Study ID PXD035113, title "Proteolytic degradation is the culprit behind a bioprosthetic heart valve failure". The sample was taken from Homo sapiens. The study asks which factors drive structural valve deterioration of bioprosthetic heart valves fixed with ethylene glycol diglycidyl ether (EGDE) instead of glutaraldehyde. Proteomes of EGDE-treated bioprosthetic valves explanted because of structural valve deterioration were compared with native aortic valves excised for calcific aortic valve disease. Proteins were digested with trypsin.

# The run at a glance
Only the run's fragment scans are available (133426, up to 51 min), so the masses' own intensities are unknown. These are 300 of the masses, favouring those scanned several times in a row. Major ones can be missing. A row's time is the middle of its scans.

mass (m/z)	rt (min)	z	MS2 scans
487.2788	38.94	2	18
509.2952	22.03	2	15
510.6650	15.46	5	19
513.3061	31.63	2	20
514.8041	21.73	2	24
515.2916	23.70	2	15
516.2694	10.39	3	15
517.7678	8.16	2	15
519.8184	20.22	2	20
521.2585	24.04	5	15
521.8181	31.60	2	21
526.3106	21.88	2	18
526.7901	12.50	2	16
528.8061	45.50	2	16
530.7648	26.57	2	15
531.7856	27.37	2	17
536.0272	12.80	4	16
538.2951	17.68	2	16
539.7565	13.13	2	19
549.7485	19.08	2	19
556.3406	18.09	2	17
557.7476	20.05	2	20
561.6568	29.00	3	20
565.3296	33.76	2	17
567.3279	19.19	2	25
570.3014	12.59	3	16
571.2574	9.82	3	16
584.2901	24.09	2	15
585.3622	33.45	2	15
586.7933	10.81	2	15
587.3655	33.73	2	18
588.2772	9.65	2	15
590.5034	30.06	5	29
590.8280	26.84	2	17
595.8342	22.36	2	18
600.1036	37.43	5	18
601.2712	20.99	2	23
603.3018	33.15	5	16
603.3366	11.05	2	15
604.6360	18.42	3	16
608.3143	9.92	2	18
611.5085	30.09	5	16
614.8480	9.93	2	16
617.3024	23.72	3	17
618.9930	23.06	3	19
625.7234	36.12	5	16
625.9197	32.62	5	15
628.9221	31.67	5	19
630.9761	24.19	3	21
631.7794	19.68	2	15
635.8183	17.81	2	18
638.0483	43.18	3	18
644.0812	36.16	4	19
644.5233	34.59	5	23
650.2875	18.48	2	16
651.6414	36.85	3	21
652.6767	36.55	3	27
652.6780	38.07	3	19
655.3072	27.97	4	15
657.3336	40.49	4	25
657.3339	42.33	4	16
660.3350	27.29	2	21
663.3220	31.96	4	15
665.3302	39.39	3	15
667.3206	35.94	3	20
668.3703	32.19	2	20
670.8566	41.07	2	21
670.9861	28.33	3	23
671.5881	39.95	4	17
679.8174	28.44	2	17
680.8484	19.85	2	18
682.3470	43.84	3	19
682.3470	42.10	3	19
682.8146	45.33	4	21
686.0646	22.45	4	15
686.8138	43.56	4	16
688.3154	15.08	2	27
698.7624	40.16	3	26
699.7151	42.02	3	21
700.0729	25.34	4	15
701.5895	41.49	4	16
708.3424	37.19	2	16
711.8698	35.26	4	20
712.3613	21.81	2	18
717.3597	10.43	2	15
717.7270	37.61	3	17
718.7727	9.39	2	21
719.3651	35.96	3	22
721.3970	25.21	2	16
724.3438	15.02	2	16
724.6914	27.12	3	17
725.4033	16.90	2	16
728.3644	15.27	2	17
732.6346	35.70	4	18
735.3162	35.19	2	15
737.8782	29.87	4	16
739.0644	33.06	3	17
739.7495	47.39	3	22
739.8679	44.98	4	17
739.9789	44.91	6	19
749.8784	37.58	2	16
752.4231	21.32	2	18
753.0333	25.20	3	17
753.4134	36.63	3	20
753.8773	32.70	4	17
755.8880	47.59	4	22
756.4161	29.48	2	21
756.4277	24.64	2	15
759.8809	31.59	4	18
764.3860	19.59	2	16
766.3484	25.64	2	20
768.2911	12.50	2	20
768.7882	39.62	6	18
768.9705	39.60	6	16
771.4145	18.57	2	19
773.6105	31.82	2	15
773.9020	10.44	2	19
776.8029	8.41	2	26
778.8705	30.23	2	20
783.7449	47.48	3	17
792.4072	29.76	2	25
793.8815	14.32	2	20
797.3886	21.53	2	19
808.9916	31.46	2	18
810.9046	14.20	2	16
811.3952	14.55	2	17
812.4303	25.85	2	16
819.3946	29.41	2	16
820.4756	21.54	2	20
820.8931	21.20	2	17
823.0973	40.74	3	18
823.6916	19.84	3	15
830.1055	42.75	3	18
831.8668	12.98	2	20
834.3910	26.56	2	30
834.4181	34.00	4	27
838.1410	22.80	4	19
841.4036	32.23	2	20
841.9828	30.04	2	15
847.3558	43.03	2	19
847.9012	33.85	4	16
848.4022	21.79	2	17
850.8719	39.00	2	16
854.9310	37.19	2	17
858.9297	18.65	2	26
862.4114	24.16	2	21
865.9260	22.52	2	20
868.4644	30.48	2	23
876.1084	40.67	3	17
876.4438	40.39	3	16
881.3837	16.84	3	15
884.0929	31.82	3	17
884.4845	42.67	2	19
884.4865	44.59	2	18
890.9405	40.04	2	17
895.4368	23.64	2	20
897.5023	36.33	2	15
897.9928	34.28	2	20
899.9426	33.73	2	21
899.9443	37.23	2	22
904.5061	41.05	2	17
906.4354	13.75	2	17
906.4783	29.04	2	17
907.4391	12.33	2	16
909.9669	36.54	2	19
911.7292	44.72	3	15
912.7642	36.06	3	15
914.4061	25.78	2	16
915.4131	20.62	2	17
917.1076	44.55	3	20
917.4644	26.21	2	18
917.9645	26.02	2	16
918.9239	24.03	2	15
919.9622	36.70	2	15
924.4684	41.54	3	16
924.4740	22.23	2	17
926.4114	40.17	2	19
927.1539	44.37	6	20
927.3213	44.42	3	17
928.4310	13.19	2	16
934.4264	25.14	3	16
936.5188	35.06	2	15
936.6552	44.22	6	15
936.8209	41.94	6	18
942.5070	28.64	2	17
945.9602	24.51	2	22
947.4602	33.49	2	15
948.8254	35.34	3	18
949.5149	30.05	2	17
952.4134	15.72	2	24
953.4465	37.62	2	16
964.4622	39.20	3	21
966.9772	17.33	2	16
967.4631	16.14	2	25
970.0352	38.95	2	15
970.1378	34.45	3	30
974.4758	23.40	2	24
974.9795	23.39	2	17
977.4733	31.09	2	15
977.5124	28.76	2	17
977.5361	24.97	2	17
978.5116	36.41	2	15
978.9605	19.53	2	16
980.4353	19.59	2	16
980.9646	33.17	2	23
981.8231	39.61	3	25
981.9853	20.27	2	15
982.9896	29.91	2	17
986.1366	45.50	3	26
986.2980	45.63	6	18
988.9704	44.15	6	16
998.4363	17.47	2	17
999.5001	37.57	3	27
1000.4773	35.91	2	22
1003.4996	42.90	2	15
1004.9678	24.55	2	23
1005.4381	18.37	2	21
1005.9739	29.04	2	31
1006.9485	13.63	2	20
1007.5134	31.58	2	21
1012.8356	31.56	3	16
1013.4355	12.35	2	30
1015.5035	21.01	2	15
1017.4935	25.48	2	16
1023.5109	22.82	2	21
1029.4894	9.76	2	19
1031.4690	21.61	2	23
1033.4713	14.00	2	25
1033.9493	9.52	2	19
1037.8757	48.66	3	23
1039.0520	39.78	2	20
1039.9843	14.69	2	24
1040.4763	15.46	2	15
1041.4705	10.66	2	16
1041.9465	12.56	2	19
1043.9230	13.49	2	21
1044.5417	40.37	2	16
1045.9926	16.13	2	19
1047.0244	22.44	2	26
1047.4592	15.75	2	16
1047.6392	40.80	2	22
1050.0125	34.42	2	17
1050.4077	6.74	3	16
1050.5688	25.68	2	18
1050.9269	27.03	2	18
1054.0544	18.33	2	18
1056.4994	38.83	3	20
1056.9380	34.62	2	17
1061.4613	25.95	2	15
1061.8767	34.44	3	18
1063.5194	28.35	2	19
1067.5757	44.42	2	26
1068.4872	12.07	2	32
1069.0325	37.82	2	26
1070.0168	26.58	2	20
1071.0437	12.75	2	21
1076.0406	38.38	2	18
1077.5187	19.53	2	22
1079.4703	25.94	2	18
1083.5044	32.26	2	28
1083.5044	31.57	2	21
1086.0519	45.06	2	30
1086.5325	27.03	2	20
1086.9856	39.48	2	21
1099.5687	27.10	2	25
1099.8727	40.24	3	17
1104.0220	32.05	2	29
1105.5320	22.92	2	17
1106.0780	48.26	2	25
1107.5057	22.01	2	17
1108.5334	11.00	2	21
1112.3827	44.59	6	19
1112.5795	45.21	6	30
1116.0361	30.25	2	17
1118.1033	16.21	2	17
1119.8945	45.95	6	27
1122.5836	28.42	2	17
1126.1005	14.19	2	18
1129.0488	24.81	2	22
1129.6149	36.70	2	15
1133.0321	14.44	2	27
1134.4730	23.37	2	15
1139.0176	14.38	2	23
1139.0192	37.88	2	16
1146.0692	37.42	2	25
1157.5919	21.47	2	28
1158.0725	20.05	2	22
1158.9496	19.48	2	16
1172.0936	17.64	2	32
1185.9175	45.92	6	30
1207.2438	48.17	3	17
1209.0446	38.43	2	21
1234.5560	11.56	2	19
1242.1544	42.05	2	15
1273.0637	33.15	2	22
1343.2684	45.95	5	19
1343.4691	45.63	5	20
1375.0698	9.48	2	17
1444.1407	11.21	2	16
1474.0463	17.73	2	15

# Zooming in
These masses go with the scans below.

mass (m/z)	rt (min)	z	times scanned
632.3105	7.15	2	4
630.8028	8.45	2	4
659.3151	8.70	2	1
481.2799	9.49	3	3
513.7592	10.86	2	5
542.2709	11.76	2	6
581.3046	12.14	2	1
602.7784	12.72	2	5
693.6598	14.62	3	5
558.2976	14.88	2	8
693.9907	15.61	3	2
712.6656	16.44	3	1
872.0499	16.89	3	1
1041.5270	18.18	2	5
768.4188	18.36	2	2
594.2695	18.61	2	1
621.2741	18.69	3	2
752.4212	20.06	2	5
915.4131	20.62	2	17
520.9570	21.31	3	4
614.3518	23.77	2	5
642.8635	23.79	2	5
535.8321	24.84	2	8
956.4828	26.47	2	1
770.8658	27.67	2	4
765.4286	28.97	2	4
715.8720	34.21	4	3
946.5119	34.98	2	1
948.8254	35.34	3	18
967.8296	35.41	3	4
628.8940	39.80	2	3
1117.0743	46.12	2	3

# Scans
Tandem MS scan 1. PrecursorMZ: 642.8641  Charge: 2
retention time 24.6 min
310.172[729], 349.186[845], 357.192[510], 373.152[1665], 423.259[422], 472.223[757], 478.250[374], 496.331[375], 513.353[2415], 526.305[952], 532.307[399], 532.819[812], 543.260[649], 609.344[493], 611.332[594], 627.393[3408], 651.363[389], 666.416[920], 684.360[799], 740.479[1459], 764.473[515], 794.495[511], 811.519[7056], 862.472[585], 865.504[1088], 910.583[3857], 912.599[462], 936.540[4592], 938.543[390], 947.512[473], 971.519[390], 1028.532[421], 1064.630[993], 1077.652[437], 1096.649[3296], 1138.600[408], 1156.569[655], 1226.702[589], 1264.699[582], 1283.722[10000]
Potential peptides:
- [+57.0215]-YKATLLDIYK (leaning, 80%)
- none of these (doubtful, 20%)
Peak annotations:
- y8, 936.540
- y7, 865.504
- y9, 1064.630
- b2, 349.186
- y9++, 532.819
- y2, 310.172
- b7, 862.472
- y3, 423.259
- b9, 1138.600
- y5, 651.363

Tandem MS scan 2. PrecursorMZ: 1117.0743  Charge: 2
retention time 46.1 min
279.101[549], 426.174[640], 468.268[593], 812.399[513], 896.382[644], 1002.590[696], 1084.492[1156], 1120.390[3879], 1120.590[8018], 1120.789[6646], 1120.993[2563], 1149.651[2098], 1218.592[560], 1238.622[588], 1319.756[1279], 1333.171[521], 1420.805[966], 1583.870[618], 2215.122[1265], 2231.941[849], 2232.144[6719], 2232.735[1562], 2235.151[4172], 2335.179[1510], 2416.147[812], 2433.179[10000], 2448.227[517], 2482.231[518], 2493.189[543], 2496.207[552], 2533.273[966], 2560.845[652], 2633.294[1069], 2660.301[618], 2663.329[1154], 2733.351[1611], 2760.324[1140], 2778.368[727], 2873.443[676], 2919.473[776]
Potential peptides:
- STAAMSTYTGIFTDQVLSVLK (fairly confident, 90%)
Peak annotations:
- y10, 1149.651
- y12, 1319.756
- b11, 1084.492
- y13, 1420.805
- y9, 1002.590
- b9-H2O, 896.382
- y14, 1583.870

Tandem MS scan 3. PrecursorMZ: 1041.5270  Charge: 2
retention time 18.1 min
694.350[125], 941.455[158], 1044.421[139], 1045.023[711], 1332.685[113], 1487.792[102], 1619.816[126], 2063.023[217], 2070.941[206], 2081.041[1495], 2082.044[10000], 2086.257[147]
Potential peptides:
- TVHEQVGGPSLTSDLQAQSK (tentative, 60%)
- none of these (tentative, 40%)
Peak annotations:
- precursor, 2082.044
- y18++, 941.455
- b6, 694.350
- y15, 1487.792

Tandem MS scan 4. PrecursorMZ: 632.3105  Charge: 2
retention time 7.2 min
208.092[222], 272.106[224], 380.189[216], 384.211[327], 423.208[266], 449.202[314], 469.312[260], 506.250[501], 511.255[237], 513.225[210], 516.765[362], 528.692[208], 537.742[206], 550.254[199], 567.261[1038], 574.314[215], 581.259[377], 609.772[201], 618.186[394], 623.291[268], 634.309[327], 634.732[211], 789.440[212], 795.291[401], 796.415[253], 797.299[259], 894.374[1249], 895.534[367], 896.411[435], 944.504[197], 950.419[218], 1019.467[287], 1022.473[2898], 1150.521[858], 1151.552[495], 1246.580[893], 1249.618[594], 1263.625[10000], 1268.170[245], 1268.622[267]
Potential peptides:
- IQKVC[+57.0215]EGAAC[+57.0215]K (fairly confident, 90%)
Peak annotations:
- precursor, 1263.625
- y9, 1022.473
- y8, 894.374
- y10-NH3++, 567.261
- y10, 1150.521
- b4, 469.312
- b10-H2O++, 550.254

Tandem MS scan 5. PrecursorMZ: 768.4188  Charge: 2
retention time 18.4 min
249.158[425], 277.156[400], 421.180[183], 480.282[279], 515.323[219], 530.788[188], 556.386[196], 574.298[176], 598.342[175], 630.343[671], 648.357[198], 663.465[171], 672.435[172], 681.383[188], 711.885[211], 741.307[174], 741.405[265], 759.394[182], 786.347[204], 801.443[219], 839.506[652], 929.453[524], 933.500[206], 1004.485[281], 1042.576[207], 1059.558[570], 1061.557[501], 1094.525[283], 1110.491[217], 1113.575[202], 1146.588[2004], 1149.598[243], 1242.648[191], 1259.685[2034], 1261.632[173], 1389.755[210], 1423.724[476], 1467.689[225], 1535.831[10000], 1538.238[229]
Potential peptides:
- IYISGM[+31.9898]APRPSLAK (tentative, 40%)
- none of these (tentative, 60%)
Peak annotations:
- precursor, 1535.831
- y12, 1259.685
- y11, 1146.588
- y12++, 630.343
- y8, 839.506
- y10, 1059.558
- a2, 249.158
- b2, 277.156
- b9-NH3, 1004.485
- y5, 515.323
- y13++, 711.885
- y12-NH3, 1242.648

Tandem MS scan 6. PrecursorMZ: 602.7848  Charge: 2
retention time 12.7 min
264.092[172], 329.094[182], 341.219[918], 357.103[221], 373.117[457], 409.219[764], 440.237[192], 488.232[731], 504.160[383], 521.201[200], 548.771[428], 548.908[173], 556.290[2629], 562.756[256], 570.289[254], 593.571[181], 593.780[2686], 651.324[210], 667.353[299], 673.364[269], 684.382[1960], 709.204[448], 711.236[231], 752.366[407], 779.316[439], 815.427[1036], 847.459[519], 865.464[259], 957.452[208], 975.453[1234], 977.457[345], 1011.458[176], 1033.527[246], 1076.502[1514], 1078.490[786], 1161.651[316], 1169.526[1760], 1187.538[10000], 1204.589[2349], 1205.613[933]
Potential peptides:
- QTC[+57.0215]MKFYAR (confident, 99%)
Peak annotations:
- precursor-H2O++, 593.780
- y4, 556.290
- y5, 684.382
- y8, 1076.502
- y7, 975.453
- y6, 815.427
- y3, 409.219
- y7++, 488.232
- b3-NH3, 373.117
- b6-NH3, 779.316
- b4-NH3, 504.160
- y5-NH3, 667.353

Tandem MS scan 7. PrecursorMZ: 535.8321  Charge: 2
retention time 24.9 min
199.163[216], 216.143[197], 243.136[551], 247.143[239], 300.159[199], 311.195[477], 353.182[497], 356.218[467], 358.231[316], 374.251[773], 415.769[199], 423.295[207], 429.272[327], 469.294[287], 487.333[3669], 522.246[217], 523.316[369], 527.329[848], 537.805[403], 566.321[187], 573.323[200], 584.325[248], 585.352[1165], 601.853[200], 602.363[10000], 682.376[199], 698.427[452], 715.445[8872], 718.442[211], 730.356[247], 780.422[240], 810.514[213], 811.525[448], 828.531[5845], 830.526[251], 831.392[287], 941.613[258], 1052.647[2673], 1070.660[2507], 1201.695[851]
Potential peptides:
- ELLLDLAKR (confident, 98%)
Peak annotations:
- y5, 602.363
- y6, 715.445
- y7, 828.531
- y4, 487.333
- precursor, 1070.660
- y3, 374.251
- b2, 243.136
- b3, 356.218
- y6-NH3, 698.427
- y6++, 358.231
- y8, 941.613
- b5, 584.325
- y7-H2O, 810.514
- b5-H2O, 566.321

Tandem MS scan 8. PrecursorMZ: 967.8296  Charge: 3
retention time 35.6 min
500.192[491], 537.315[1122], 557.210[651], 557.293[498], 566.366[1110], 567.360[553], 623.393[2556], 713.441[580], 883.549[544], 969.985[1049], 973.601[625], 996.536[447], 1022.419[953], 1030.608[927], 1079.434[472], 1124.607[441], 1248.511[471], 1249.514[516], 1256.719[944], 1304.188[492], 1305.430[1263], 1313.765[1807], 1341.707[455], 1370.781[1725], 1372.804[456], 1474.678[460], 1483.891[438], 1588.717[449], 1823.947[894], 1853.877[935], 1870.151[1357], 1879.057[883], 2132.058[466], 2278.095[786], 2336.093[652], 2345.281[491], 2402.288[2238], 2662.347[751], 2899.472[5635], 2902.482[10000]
Potential peptides: unknown

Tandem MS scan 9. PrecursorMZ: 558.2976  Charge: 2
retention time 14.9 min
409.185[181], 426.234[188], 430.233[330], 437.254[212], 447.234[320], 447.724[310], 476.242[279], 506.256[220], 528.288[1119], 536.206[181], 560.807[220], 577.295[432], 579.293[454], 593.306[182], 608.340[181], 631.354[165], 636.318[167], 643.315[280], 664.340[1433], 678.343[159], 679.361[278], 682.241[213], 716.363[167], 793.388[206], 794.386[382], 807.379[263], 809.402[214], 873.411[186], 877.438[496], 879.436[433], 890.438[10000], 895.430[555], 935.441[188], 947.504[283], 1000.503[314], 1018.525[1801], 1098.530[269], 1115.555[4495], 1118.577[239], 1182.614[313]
Potential peptides:
- PKPEASFSPR (confident, 99%)
Peak annotations:
- y8, 890.438
- y9, 1018.525
- y6, 664.340
- y9-H2O, 1000.503
- b5-NH3, 506.256
- y7, 793.388
- KPEA internal, 426.234
- y8-NH3, 873.411
- y5, 593.306

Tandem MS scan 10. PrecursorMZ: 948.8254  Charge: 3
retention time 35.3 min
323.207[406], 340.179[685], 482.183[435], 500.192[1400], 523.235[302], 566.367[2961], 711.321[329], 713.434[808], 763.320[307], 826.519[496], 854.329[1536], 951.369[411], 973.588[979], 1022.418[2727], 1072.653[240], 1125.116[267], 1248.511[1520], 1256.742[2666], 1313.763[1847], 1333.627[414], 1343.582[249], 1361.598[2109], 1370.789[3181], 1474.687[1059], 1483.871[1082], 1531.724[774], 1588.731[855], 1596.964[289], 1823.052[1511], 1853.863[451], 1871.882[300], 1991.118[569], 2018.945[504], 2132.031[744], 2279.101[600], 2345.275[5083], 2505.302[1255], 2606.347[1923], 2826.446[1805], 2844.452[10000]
Potential peptides:
- THTC[+57.0215]PPC[+57.0215]PAPELLGGPSVFLFPPKPK (confident, 99%)
Peak annotations:
- precursor, 2844.452
- y22, 2345.275
- y13, 1370.789
- y5, 566.367
- b9, 1022.418
- y11, 1256.742
- b12, 1361.598
- y24, 2606.347
- y12, 1313.763
- b7, 854.329
- b11, 1248.511
- y17, 1823.052
- b4, 500.192
- y23, 2505.302
- y14, 1483.871
- b13, 1474.687
- y8, 973.588
- b15, 1588.731
- y6, 713.434
- b20, 2132.031
- b21, 2279.101
- b19, 2018.945
- y7, 826.519
- b18-H2O, 1853.863
- b4-H2O, 482.183
- PPK internal, 323.207
- PPC[+57.0215]PA internal, 523.235
- b18, 1871.882
- y15, 1596.964
- b12-H2O, 1343.582
- y9, 1072.653

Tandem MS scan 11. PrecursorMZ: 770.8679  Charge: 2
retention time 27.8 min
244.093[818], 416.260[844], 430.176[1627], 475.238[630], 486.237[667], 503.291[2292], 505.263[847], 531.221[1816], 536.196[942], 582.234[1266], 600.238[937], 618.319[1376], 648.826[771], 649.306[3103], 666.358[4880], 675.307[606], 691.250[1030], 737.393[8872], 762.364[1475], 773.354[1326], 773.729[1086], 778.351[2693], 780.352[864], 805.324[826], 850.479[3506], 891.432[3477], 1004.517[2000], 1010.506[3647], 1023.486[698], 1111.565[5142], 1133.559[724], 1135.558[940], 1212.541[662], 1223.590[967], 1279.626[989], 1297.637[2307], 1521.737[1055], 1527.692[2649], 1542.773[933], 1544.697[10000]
Potential peptides:
- [+57.0215]-GEWTC[+57.0215]IAYSQLR (leaning, 70%)
- GE[+57.0215]WTC[+57.0215]IAYSQLR (doubtful, 5%)
- none of these (doubtful, 25%)
Peak annotations (first sequence):
- y6, 737.393
- y9, 1111.565
- y5, 666.358
- y8, 1010.506
- y7, 850.479
- y10, 1297.637
- y4, 503.291
- b4, 531.221
- b3, 430.176
- b5, 691.250
- y10-H2O, 1279.626
- y3, 416.260
- b2, 244.093

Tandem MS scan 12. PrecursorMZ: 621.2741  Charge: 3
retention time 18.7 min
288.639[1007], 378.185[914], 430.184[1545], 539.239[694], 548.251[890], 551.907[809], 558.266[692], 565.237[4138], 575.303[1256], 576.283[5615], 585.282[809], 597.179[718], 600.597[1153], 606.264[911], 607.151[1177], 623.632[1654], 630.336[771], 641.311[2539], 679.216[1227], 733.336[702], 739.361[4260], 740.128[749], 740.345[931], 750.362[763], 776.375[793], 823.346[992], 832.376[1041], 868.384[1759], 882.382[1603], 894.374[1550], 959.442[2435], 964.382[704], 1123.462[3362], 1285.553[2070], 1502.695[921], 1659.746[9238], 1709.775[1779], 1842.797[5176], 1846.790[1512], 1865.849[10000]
Potential peptides:
- TTC[+57.0215]W[+31.9898]DGKLEYPTC[+57.0215]AK (tentative, 40%)
- none of these (tentative, 60%)
Peak annotations:
- y13, 1659.746
- y5, 576.283
- b9, 1123.462
- y11++, 641.311
- y7, 868.384
- y5++, 288.639
- y3, 378.185
- y5-H2O, 558.266

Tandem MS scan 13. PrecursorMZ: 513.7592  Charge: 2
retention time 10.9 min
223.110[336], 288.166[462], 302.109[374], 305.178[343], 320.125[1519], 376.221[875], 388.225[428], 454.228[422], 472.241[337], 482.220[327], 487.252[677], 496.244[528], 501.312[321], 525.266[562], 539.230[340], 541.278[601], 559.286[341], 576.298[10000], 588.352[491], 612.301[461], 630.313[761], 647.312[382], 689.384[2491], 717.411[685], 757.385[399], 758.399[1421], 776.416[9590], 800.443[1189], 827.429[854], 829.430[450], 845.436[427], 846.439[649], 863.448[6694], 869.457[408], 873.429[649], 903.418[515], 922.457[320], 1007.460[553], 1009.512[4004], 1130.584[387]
Potential peptides:
- YSSLAEAASK (confident, 99%)
Peak annotations:
- y6, 576.298
- y8, 776.416
- y9, 863.448
- y7, 689.384
- b3-H2O, 320.125
- y8-H2O, 758.399
- y4, 376.221
- y5-H2O, 487.252
- y9-H2O, 845.436
- a2, 223.110

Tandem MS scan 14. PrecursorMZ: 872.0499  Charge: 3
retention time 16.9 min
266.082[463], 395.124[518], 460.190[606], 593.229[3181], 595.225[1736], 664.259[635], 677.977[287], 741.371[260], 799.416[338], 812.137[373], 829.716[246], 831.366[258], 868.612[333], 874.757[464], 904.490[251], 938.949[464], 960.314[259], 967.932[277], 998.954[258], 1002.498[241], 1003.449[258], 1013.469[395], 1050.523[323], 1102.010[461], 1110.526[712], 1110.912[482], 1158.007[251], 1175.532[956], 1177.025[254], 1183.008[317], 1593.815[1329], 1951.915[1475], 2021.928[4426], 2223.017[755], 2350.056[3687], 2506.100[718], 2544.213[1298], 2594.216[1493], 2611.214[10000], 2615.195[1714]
Potential peptides:
- [+57.0215]-SYSC[+57.0215]QVTHEGSTVEKTVAPTEC[+57.0215]S (doubtful, 25%)
- SYSC[+57.0215]QVTH[+57.0215]EGSTVEKTVAPTEC[+57.0215]S (doubtful, 5%)
- none of these (leaning, 70%)
Peak annotations (first sequence):
- b18, 2021.928
- y5, 593.229
- b10-NH3++, 595.225
- b20++, 1110.526
- y6, 664.259
- y3, 395.124
- y2, 266.082
- b20-NH3++, 1102.010

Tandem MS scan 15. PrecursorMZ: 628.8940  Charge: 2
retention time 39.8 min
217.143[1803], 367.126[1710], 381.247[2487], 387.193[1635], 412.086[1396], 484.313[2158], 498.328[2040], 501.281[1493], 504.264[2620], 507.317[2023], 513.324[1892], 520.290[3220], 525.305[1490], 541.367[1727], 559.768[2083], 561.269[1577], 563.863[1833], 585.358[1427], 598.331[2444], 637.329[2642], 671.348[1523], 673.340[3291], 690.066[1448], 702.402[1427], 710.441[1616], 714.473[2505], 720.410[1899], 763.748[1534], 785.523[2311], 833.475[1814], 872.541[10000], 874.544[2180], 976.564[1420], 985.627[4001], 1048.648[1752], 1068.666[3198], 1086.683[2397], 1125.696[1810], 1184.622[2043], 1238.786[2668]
Potential peptides:
- LGTLSALDILIK (fairly confident, 90%)
Peak annotations:
- y8, 872.541
- y9, 985.627
- y10-H2O, 1068.666
- y6, 714.473
- y10, 1086.683
- y7, 785.523
- y9-H2O++, 484.313
- y11-H2O, 1125.696
- b6-H2O, 525.305

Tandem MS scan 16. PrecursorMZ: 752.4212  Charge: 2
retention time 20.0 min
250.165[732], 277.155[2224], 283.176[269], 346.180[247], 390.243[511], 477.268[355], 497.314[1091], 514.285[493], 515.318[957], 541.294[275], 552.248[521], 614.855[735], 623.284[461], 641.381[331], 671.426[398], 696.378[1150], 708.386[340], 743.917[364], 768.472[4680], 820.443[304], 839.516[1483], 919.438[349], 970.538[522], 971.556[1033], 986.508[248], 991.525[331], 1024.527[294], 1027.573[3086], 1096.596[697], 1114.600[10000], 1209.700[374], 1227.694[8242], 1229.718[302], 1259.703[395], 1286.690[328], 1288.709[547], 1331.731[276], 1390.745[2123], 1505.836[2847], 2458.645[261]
Potential peptides:
- IYISGMAPRPSLAK (confident, 99%)
Peak annotations:
- y11, 1114.600
- y12, 1227.694
- y7, 768.472
- y10, 1027.573
- b2, 277.155
- y13, 1390.745
- y8, 839.516
- y5-H2O, 497.314
- y5, 515.318
- y11-H2O, 1096.596
- y9, 970.538
- b3, 390.243
- y10++, 514.285
- y6, 671.426
- y12-H2O, 1209.700
- precursor-NH3++, 743.917
- b4, 477.268
- b12, 1286.690

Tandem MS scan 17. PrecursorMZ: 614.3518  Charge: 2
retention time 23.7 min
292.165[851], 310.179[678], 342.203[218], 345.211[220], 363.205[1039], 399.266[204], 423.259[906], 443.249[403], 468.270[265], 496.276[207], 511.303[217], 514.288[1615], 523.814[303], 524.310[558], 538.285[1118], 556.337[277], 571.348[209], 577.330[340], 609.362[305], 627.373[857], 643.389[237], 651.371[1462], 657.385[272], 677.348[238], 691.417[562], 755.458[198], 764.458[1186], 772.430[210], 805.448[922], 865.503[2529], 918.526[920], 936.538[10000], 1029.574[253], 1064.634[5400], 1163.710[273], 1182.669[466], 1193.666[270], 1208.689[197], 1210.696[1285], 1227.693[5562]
Potential peptides:
- YKATLLDIYK (confident, 99%)
Peak annotations:
- y8, 936.538
- precursor, 1227.693
- y9, 1064.634
- y7, 865.503
- y5, 651.371
- y6, 764.458
- y4, 538.285
- b3, 363.205
- b7, 805.448
- b8, 918.526
- y3, 423.259
- b2, 292.165
- y2, 310.179
- y9-NH3++, 524.310
- TLLD internal, 443.249
- b5, 577.330
- y9-H2O++, 523.814
- LLD internal, 342.203

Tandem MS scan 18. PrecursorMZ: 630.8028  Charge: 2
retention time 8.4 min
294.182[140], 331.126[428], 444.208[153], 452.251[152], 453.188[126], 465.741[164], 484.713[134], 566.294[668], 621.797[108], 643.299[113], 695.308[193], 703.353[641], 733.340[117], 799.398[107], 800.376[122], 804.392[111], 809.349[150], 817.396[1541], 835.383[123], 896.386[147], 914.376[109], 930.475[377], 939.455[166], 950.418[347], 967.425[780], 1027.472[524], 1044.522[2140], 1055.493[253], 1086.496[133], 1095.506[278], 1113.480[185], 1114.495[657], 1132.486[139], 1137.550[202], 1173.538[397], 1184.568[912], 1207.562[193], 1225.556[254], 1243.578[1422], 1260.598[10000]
Potential peptides:
- SENINHNSAFK (confident, 99%)
Peak annotations:
- precursor, 1260.598
- y9, 1044.522
- y7, 817.396
- b9, 967.425
- y5, 566.294
- b10, 1114.495
- y6, 703.353
- b3, 331.126
- y8, 930.475
- b6, 695.308
- y8++, 465.741
- b4, 444.208
- y4, 452.251
- b7, 809.349
- b8, 896.386
- y2, 294.182
- a10, 1086.496
- NHNS internal, 453.188
- y7-NH3, 800.376
- precursor-H2O++, 621.797

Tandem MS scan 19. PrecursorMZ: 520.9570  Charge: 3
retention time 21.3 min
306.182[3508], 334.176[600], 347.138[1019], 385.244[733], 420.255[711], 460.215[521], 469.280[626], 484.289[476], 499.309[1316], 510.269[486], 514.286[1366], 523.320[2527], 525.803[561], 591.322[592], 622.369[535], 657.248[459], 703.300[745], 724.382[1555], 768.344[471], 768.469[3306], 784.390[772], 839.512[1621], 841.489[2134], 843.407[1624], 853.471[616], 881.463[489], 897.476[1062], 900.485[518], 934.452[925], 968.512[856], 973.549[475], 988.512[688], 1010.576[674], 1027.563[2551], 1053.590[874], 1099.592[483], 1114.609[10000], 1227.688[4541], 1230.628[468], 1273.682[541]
Potential peptides:
- [+57.0215]-IYISGMAPRPSLAK (doubtful, 35%)
- none of these (leaning, 65%)
Peak annotations:
- y11, 1114.609
- y12, 1227.688
- a2, 306.182
- y7, 768.469
- y10, 1027.563
- y8, 839.512
- y10++, 514.286
- SGMA internal, 347.138
- y8++, 420.255
- b2, 334.176
- b5, 591.322
- PRPSLA internal, 622.369
- b11, 1230.628

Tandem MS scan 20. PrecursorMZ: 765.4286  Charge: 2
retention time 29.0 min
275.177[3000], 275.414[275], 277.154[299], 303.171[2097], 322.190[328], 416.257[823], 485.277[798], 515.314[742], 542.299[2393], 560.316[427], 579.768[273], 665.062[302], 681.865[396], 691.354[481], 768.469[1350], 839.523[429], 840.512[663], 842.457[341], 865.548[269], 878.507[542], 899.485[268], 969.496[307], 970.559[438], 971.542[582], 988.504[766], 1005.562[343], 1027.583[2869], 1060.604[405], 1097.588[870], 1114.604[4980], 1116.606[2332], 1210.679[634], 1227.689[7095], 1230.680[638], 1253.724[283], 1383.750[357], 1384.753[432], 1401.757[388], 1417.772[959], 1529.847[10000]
Against scan 16, this peptide measures about 26.01 Da heavier. The peaks in common include scan 16's y5, y7, y8, y9, y10, y11 and y12. Moved by the same mass: scan 16's b2 to 303.171, b3 to 416.257.
Potential peptides:
- [+26.0157]-IYISGMAPRPSLAK (fairly confident, 85%)
- none of these (doubtful, 15%)
Peak annotations:
- y12, 1227.689
- y11, 1114.604
- a2, 275.177
- y10, 1027.583
- b5-H2O, 542.299
- b2, 303.171
- y7, 768.469
- y11-NH3, 1097.588
- b3, 416.257
- b4-H2O, 485.277
- y5, 515.314
- y12-NH3, 1210.679
- b6, 691.354
- y9, 970.559
- b13 13C, 1384.753
- y8, 839.523
- b5, 560.316
- b13, 1383.750
- YI internal, 277.154

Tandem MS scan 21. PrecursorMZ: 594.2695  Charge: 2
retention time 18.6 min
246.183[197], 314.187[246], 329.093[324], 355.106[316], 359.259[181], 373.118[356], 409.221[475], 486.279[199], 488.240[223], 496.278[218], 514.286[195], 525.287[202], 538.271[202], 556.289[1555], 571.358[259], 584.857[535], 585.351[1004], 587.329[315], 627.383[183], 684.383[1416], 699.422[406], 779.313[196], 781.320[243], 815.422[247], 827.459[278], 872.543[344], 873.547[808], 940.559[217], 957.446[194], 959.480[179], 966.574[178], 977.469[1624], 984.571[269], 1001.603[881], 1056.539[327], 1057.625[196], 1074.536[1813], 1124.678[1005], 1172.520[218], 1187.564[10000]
Compared with scan 6, this peptide measures about 17.03 Da lighter. The peaks in common include that scan's y3, y4, y5, y6 and y7++.
Potential peptides:
- [-17.0265]-QTC[+57.0215]MKFYAR (confident, 99%)
Peak annotations:
- y4, 556.289
- y5, 684.383
- y3, 409.221
- b3, 373.118
- b3-H2O, 355.106
- y6, 815.422
- y7++, 488.240
- b6, 779.313

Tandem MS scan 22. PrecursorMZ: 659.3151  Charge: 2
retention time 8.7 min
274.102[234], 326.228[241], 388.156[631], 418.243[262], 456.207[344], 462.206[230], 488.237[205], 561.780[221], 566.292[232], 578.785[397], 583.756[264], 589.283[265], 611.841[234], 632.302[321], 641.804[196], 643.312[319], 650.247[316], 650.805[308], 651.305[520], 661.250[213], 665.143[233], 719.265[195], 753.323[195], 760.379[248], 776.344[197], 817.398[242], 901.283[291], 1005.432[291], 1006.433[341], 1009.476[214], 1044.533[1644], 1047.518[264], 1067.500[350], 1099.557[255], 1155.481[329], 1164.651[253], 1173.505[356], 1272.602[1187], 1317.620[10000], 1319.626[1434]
Potential peptides:
- [+57.0215]-SENINHNSAFK (doubtful, 25%)
- SE[+57.0215]NINHNSAFK (doubtful, 10%)
- none of these (leaning, 65%)
Peak annotations (first sequence):
- precursor, 1317.620
- y9, 1044.533
- b9-H2O, 1006.433
- precursor-NH3++, 650.805
- y7, 817.398
- b2, 274.102
- y5, 566.292

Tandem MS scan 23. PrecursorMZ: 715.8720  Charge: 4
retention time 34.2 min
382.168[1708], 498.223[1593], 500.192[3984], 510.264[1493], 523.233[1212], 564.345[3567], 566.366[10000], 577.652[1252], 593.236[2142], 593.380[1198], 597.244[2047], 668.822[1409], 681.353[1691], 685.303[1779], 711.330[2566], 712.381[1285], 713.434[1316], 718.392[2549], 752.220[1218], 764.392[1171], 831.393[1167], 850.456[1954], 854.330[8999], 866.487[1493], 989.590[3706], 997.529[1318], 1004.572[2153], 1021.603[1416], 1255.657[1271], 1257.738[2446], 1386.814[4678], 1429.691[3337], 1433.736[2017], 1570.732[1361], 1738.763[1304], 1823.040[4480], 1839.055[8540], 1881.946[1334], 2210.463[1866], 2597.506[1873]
Potential peptides: none found

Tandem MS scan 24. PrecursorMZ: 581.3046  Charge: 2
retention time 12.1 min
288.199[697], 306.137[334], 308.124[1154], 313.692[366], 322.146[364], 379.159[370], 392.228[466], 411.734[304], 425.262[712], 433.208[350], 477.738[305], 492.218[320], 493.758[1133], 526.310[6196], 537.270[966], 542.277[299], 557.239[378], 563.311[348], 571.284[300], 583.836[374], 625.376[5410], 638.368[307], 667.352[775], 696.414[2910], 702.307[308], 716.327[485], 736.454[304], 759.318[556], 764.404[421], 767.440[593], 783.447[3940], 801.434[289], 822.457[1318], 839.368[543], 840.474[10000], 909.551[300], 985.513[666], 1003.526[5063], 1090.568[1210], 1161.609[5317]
Potential peptides:
- ASYGSAVTHIR (confident, 99%)
Peak annotations:
- y8, 840.474
- y4, 526.310
- y5, 625.376
- precursor, 1161.609
- y9, 1003.526
- y7, 783.447
- y6, 696.414
- y8-H2O, 822.457
- y10, 1090.568
- SYG internal, 308.124
- y9-NH3++, 493.758
- y10-NH3++, 537.270
- y3, 425.262
- y2, 288.199
- y9-H2O, 985.513
- y7++, 392.228
- b4, 379.159
- b3, 322.146
- y8-H2O++, 411.734

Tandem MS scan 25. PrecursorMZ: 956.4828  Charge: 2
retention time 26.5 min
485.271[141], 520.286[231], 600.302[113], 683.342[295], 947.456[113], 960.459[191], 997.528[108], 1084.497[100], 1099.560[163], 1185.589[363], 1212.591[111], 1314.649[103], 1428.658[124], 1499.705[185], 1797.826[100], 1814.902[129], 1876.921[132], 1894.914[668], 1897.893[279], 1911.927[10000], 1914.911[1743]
Potential peptides:
- TKLSWEWRSNHTNPR (tentative, 60%)
- none of these (tentative, 40%)
Peak annotations: nothing assigned

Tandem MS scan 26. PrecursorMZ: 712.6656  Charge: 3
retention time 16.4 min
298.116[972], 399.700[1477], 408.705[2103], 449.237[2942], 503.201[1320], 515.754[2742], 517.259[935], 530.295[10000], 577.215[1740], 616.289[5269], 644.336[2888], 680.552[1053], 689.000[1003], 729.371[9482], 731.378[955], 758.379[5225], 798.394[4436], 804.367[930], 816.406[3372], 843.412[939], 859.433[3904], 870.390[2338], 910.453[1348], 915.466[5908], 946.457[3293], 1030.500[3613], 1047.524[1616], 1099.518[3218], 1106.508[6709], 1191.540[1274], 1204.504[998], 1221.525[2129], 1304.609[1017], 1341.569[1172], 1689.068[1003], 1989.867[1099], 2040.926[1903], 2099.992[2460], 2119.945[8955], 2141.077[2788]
Potential peptides:
- [+57.0215]-C[+57.0215]REILSVDC[+57.0215]STNNPSQAK (leaning, 70%)
- C[+57.0215]RE[+57.0215]ILSVDC[+57.0215]STNNPSQAK (doubtful, 5%)
- none of these (doubtful, 25%)
Peak annotations (first sequence):
- y5, 530.295
- b5, 729.371
- y10, 1106.508
- b7, 915.466
- b4, 616.289
- y7, 758.379
- b6-H2O, 798.394
- y8, 859.433
- b8, 1030.500
- b6, 816.406
- y9, 946.457
- b7-H2O++, 449.237
- y6, 644.336
- b8++, 515.754
- y11, 1221.525
- b6++, 408.705
- b6-H2O++, 399.700
- b3, 503.201
- b17, 1989.867
- y11-NH3, 1204.504

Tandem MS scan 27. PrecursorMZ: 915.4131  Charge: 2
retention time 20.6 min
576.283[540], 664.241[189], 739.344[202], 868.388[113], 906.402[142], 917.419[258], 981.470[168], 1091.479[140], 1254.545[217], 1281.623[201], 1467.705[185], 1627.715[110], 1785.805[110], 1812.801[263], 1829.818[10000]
Potential peptides:
- TTC[+57.0215]WDGKLEYPTC[+57.0215]AK (confident, 99%)
Peak annotations:
- precursor, 1829.818
- y5, 576.283
- b10, 1254.545
- y6, 739.344
- y11, 1281.623
- b5, 664.241
- y12, 1467.705
- y8, 981.470
- precursor-H2O++, 906.402
- b9, 1091.479
- y7, 868.388
- y13, 1627.715

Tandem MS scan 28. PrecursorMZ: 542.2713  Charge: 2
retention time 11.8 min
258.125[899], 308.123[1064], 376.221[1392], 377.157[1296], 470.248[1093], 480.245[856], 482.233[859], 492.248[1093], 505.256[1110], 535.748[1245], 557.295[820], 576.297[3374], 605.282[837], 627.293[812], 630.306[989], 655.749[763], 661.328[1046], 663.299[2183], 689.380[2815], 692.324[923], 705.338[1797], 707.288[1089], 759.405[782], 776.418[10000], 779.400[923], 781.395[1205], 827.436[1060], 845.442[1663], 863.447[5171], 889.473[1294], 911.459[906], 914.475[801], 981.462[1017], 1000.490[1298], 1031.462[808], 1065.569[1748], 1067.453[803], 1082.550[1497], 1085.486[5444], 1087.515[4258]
Against scan 13, this peptide measures about 57.02 Da heavier. Shared peaks include scan 13's y4, y6, y7, y8 and y9.
Potential peptides:
- [+57.0215]-YSSLAEAASK (leaning, 80%)
- none of these (doubtful, 20%)
Peak annotations:
- y8, 776.418
- y9, 863.447
- y6, 576.297
- y7, 689.380
- y9-H2O, 845.442
- y4, 376.221
- y5, 505.256
- b2, 308.123

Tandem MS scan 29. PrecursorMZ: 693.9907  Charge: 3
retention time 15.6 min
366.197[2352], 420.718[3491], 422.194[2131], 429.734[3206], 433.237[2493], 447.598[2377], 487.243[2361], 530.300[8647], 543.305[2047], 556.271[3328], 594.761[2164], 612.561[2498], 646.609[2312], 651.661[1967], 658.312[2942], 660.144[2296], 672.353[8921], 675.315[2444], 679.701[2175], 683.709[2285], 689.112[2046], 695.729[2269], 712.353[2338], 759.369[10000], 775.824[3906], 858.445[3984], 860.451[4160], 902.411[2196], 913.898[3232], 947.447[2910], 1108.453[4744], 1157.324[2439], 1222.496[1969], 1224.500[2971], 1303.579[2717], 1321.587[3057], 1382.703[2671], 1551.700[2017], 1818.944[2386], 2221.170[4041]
Potential peptides:
- C[+57.0215]REILSVDC[+57.0215]STNN[+0.9840]PSQAK (tentative, 55%)
- C[+57.0215]REILSVDC[+57.0215]STN[+0.9840]NPSQAK (doubtful, 25%)
- C[+57.0215]REILSVDC[+57.0215]STNNPSQAK at M+1 (doubtful, 5%)
- none of these (doubtful, 15%)
Peak annotations (first sequence):
- b6, 759.369
- b5, 672.353
- y5, 530.300
- b7, 858.445
- b13++, 775.824
- b7-H2O++, 420.718
- b7++, 429.734
- b11, 1321.587
- y9, 947.447
- b11-H2O, 1303.579
- y4, 433.237
- b8++, 487.243
- y8-NH3++, 422.194
- y11, 1222.496

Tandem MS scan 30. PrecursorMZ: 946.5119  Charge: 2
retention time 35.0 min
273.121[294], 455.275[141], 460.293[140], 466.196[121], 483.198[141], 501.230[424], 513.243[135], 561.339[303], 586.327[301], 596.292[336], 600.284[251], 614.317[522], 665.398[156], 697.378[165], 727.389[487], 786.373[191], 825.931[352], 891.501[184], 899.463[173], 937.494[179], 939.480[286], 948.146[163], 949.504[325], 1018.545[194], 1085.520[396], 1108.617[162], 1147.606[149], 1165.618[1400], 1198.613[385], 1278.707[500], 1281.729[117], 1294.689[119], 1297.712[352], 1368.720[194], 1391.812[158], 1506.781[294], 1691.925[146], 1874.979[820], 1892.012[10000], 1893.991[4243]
Potential peptides:
- SNALDIIFQTDLTGQKK (fairly confident, 90%)
Peak annotations:
- precursor, 1892.012
- y10, 1165.618
- b6, 614.317
- y11, 1278.707
- b7, 727.389
- b5, 501.230
- b6-H2O, 596.292
- y5, 561.339
- b3, 273.121
- y9, 1018.545
- precursor-H2O++, 937.494
- y12, 1391.812
- y10-H2O, 1147.606
- y4, 460.293
Probably mixed in: VGSPNAAVLWLWSSHNR (2+), giving y5 600.284, b11 1108.617, y9 1198.613, y11 1368.720

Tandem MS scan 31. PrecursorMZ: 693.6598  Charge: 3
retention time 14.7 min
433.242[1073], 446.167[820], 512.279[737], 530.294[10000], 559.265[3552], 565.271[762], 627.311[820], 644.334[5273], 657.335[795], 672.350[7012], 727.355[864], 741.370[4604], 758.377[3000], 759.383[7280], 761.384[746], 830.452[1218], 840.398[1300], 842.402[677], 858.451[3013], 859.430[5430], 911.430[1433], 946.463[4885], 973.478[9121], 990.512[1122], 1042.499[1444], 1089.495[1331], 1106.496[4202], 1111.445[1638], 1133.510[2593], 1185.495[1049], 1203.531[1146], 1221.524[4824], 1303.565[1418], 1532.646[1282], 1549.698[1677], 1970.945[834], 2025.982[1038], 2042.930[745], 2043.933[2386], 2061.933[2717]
Potential peptides:
- C[+57.0215]REILSVDC[+57.0215]STNNPSQAK (confident, 99%)
Peak annotations:
- y5, 530.294
- b8, 973.478
- b6, 759.383
- b5, 672.350
- y8, 859.430
- y6, 644.334
- y9, 946.463
- y11, 1221.524
- b6-H2O, 741.370
- y10, 1106.496
- b4, 559.265
- b7, 858.451
- y7, 758.377
- b9, 1133.510
- b11-H2O, 1303.565
- b13-NH3, 1532.646
- a7, 830.452
- b10-NH3, 1203.531
- y4, 433.242
- y6-NH3, 627.311
- y5-H2O, 512.279
- y8-NH3, 842.402

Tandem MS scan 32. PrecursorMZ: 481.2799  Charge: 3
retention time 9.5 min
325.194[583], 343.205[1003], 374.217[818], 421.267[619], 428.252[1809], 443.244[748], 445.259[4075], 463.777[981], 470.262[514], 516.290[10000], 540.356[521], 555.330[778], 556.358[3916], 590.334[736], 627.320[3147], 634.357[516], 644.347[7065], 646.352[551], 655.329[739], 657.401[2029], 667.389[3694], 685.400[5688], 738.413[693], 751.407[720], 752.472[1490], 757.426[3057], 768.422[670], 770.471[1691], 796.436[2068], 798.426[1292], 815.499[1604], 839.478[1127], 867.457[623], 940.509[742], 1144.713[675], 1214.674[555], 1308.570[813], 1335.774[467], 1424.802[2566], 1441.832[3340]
Potential peptides:
- ARLSKELQAAQAR (confident, 99%)
Peak annotations:
- y5, 516.290
- y6, 644.347
- b6, 685.400
- y4, 445.259
- b5, 556.358
- b6-H2O, 667.389
- precursor, 1441.832
- y6-NH3, 627.320
- y7, 757.426
- a6, 657.401
- b6++, 343.205
- b8++, 463.777
- y3, 374.217
- b11-NH3++, 590.334
- y11, 1214.674
- b12++, 634.357

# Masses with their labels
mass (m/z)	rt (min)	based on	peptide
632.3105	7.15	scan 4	IQKVC[+57.0215]EGAAC[+57.0215]K
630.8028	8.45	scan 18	SENINHNSAFK
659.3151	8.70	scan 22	[+57.0215]-SENINHNSAFK (only a guess)
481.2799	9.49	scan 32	ARLSKELQAAQAR
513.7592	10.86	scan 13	YSSLAEAASK
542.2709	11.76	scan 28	[+57.0215]-YSSLAEAASK (uncertain)
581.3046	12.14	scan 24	ASYGSAVTHIR
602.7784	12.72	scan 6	QTC[+57.0215]MKFYAR
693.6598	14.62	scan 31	C[+57.0215]REILSVDC[+57.0215]STNNPSQAK
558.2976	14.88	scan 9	PKPEASFSPR
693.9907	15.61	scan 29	C[+57.0215]REILSVDC[+57.0215]STNN[+0.9840]PSQAK (modification uncertain)
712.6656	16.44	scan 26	[+57.0215]-C[+57.0215]REILSVDC[+57.0215]STNNPSQAK (uncertain)
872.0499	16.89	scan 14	[+57.0215]-SYSC[+57.0215]QVTHEGSTVEKTVAPTEC[+57.0215]S (only a guess)
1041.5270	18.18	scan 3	TVHEQVGGPSLTSDLQAQSK (uncertain)
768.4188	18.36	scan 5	IYISGM[+31.9898]APRPSLAK (only a guess)
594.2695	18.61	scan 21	[-17.0265]-QTC[+57.0215]MKFYAR
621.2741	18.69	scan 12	TTC[+57.0215]W[+31.9898]DGKLEYPTC[+57.0215]AK (only a guess)
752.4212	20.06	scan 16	IYISGMAPRPSLAK
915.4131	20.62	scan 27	TTC[+57.0215]WDGKLEYPTC[+57.0215]AK
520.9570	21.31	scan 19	[+57.0215]-IYISGMAPRPSLAK (only a guess)
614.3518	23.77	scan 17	YKATLLDIYK
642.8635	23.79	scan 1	[+57.0215]-YKATLLDIYK (uncertain)
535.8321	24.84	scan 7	ELLLDLAKR
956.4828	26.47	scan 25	TKLSWEWRSNHTNPR (uncertain)
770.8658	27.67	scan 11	[+57.0215]-GEWTC[+57.0215]IAYSQLR (uncertain)
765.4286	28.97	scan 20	[+26.0157]-IYISGMAPRPSLAK
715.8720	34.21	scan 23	unknown
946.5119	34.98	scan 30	SNALDIIFQTDLTGQKK
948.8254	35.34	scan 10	THTC[+57.0215]PPC[+57.0215]PAPELLGGPSVFLFPPKPK
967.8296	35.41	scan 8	unknown
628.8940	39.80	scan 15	LGTLSALDILIK
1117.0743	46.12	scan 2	STAAMSTYTGIFTDQVLSVLK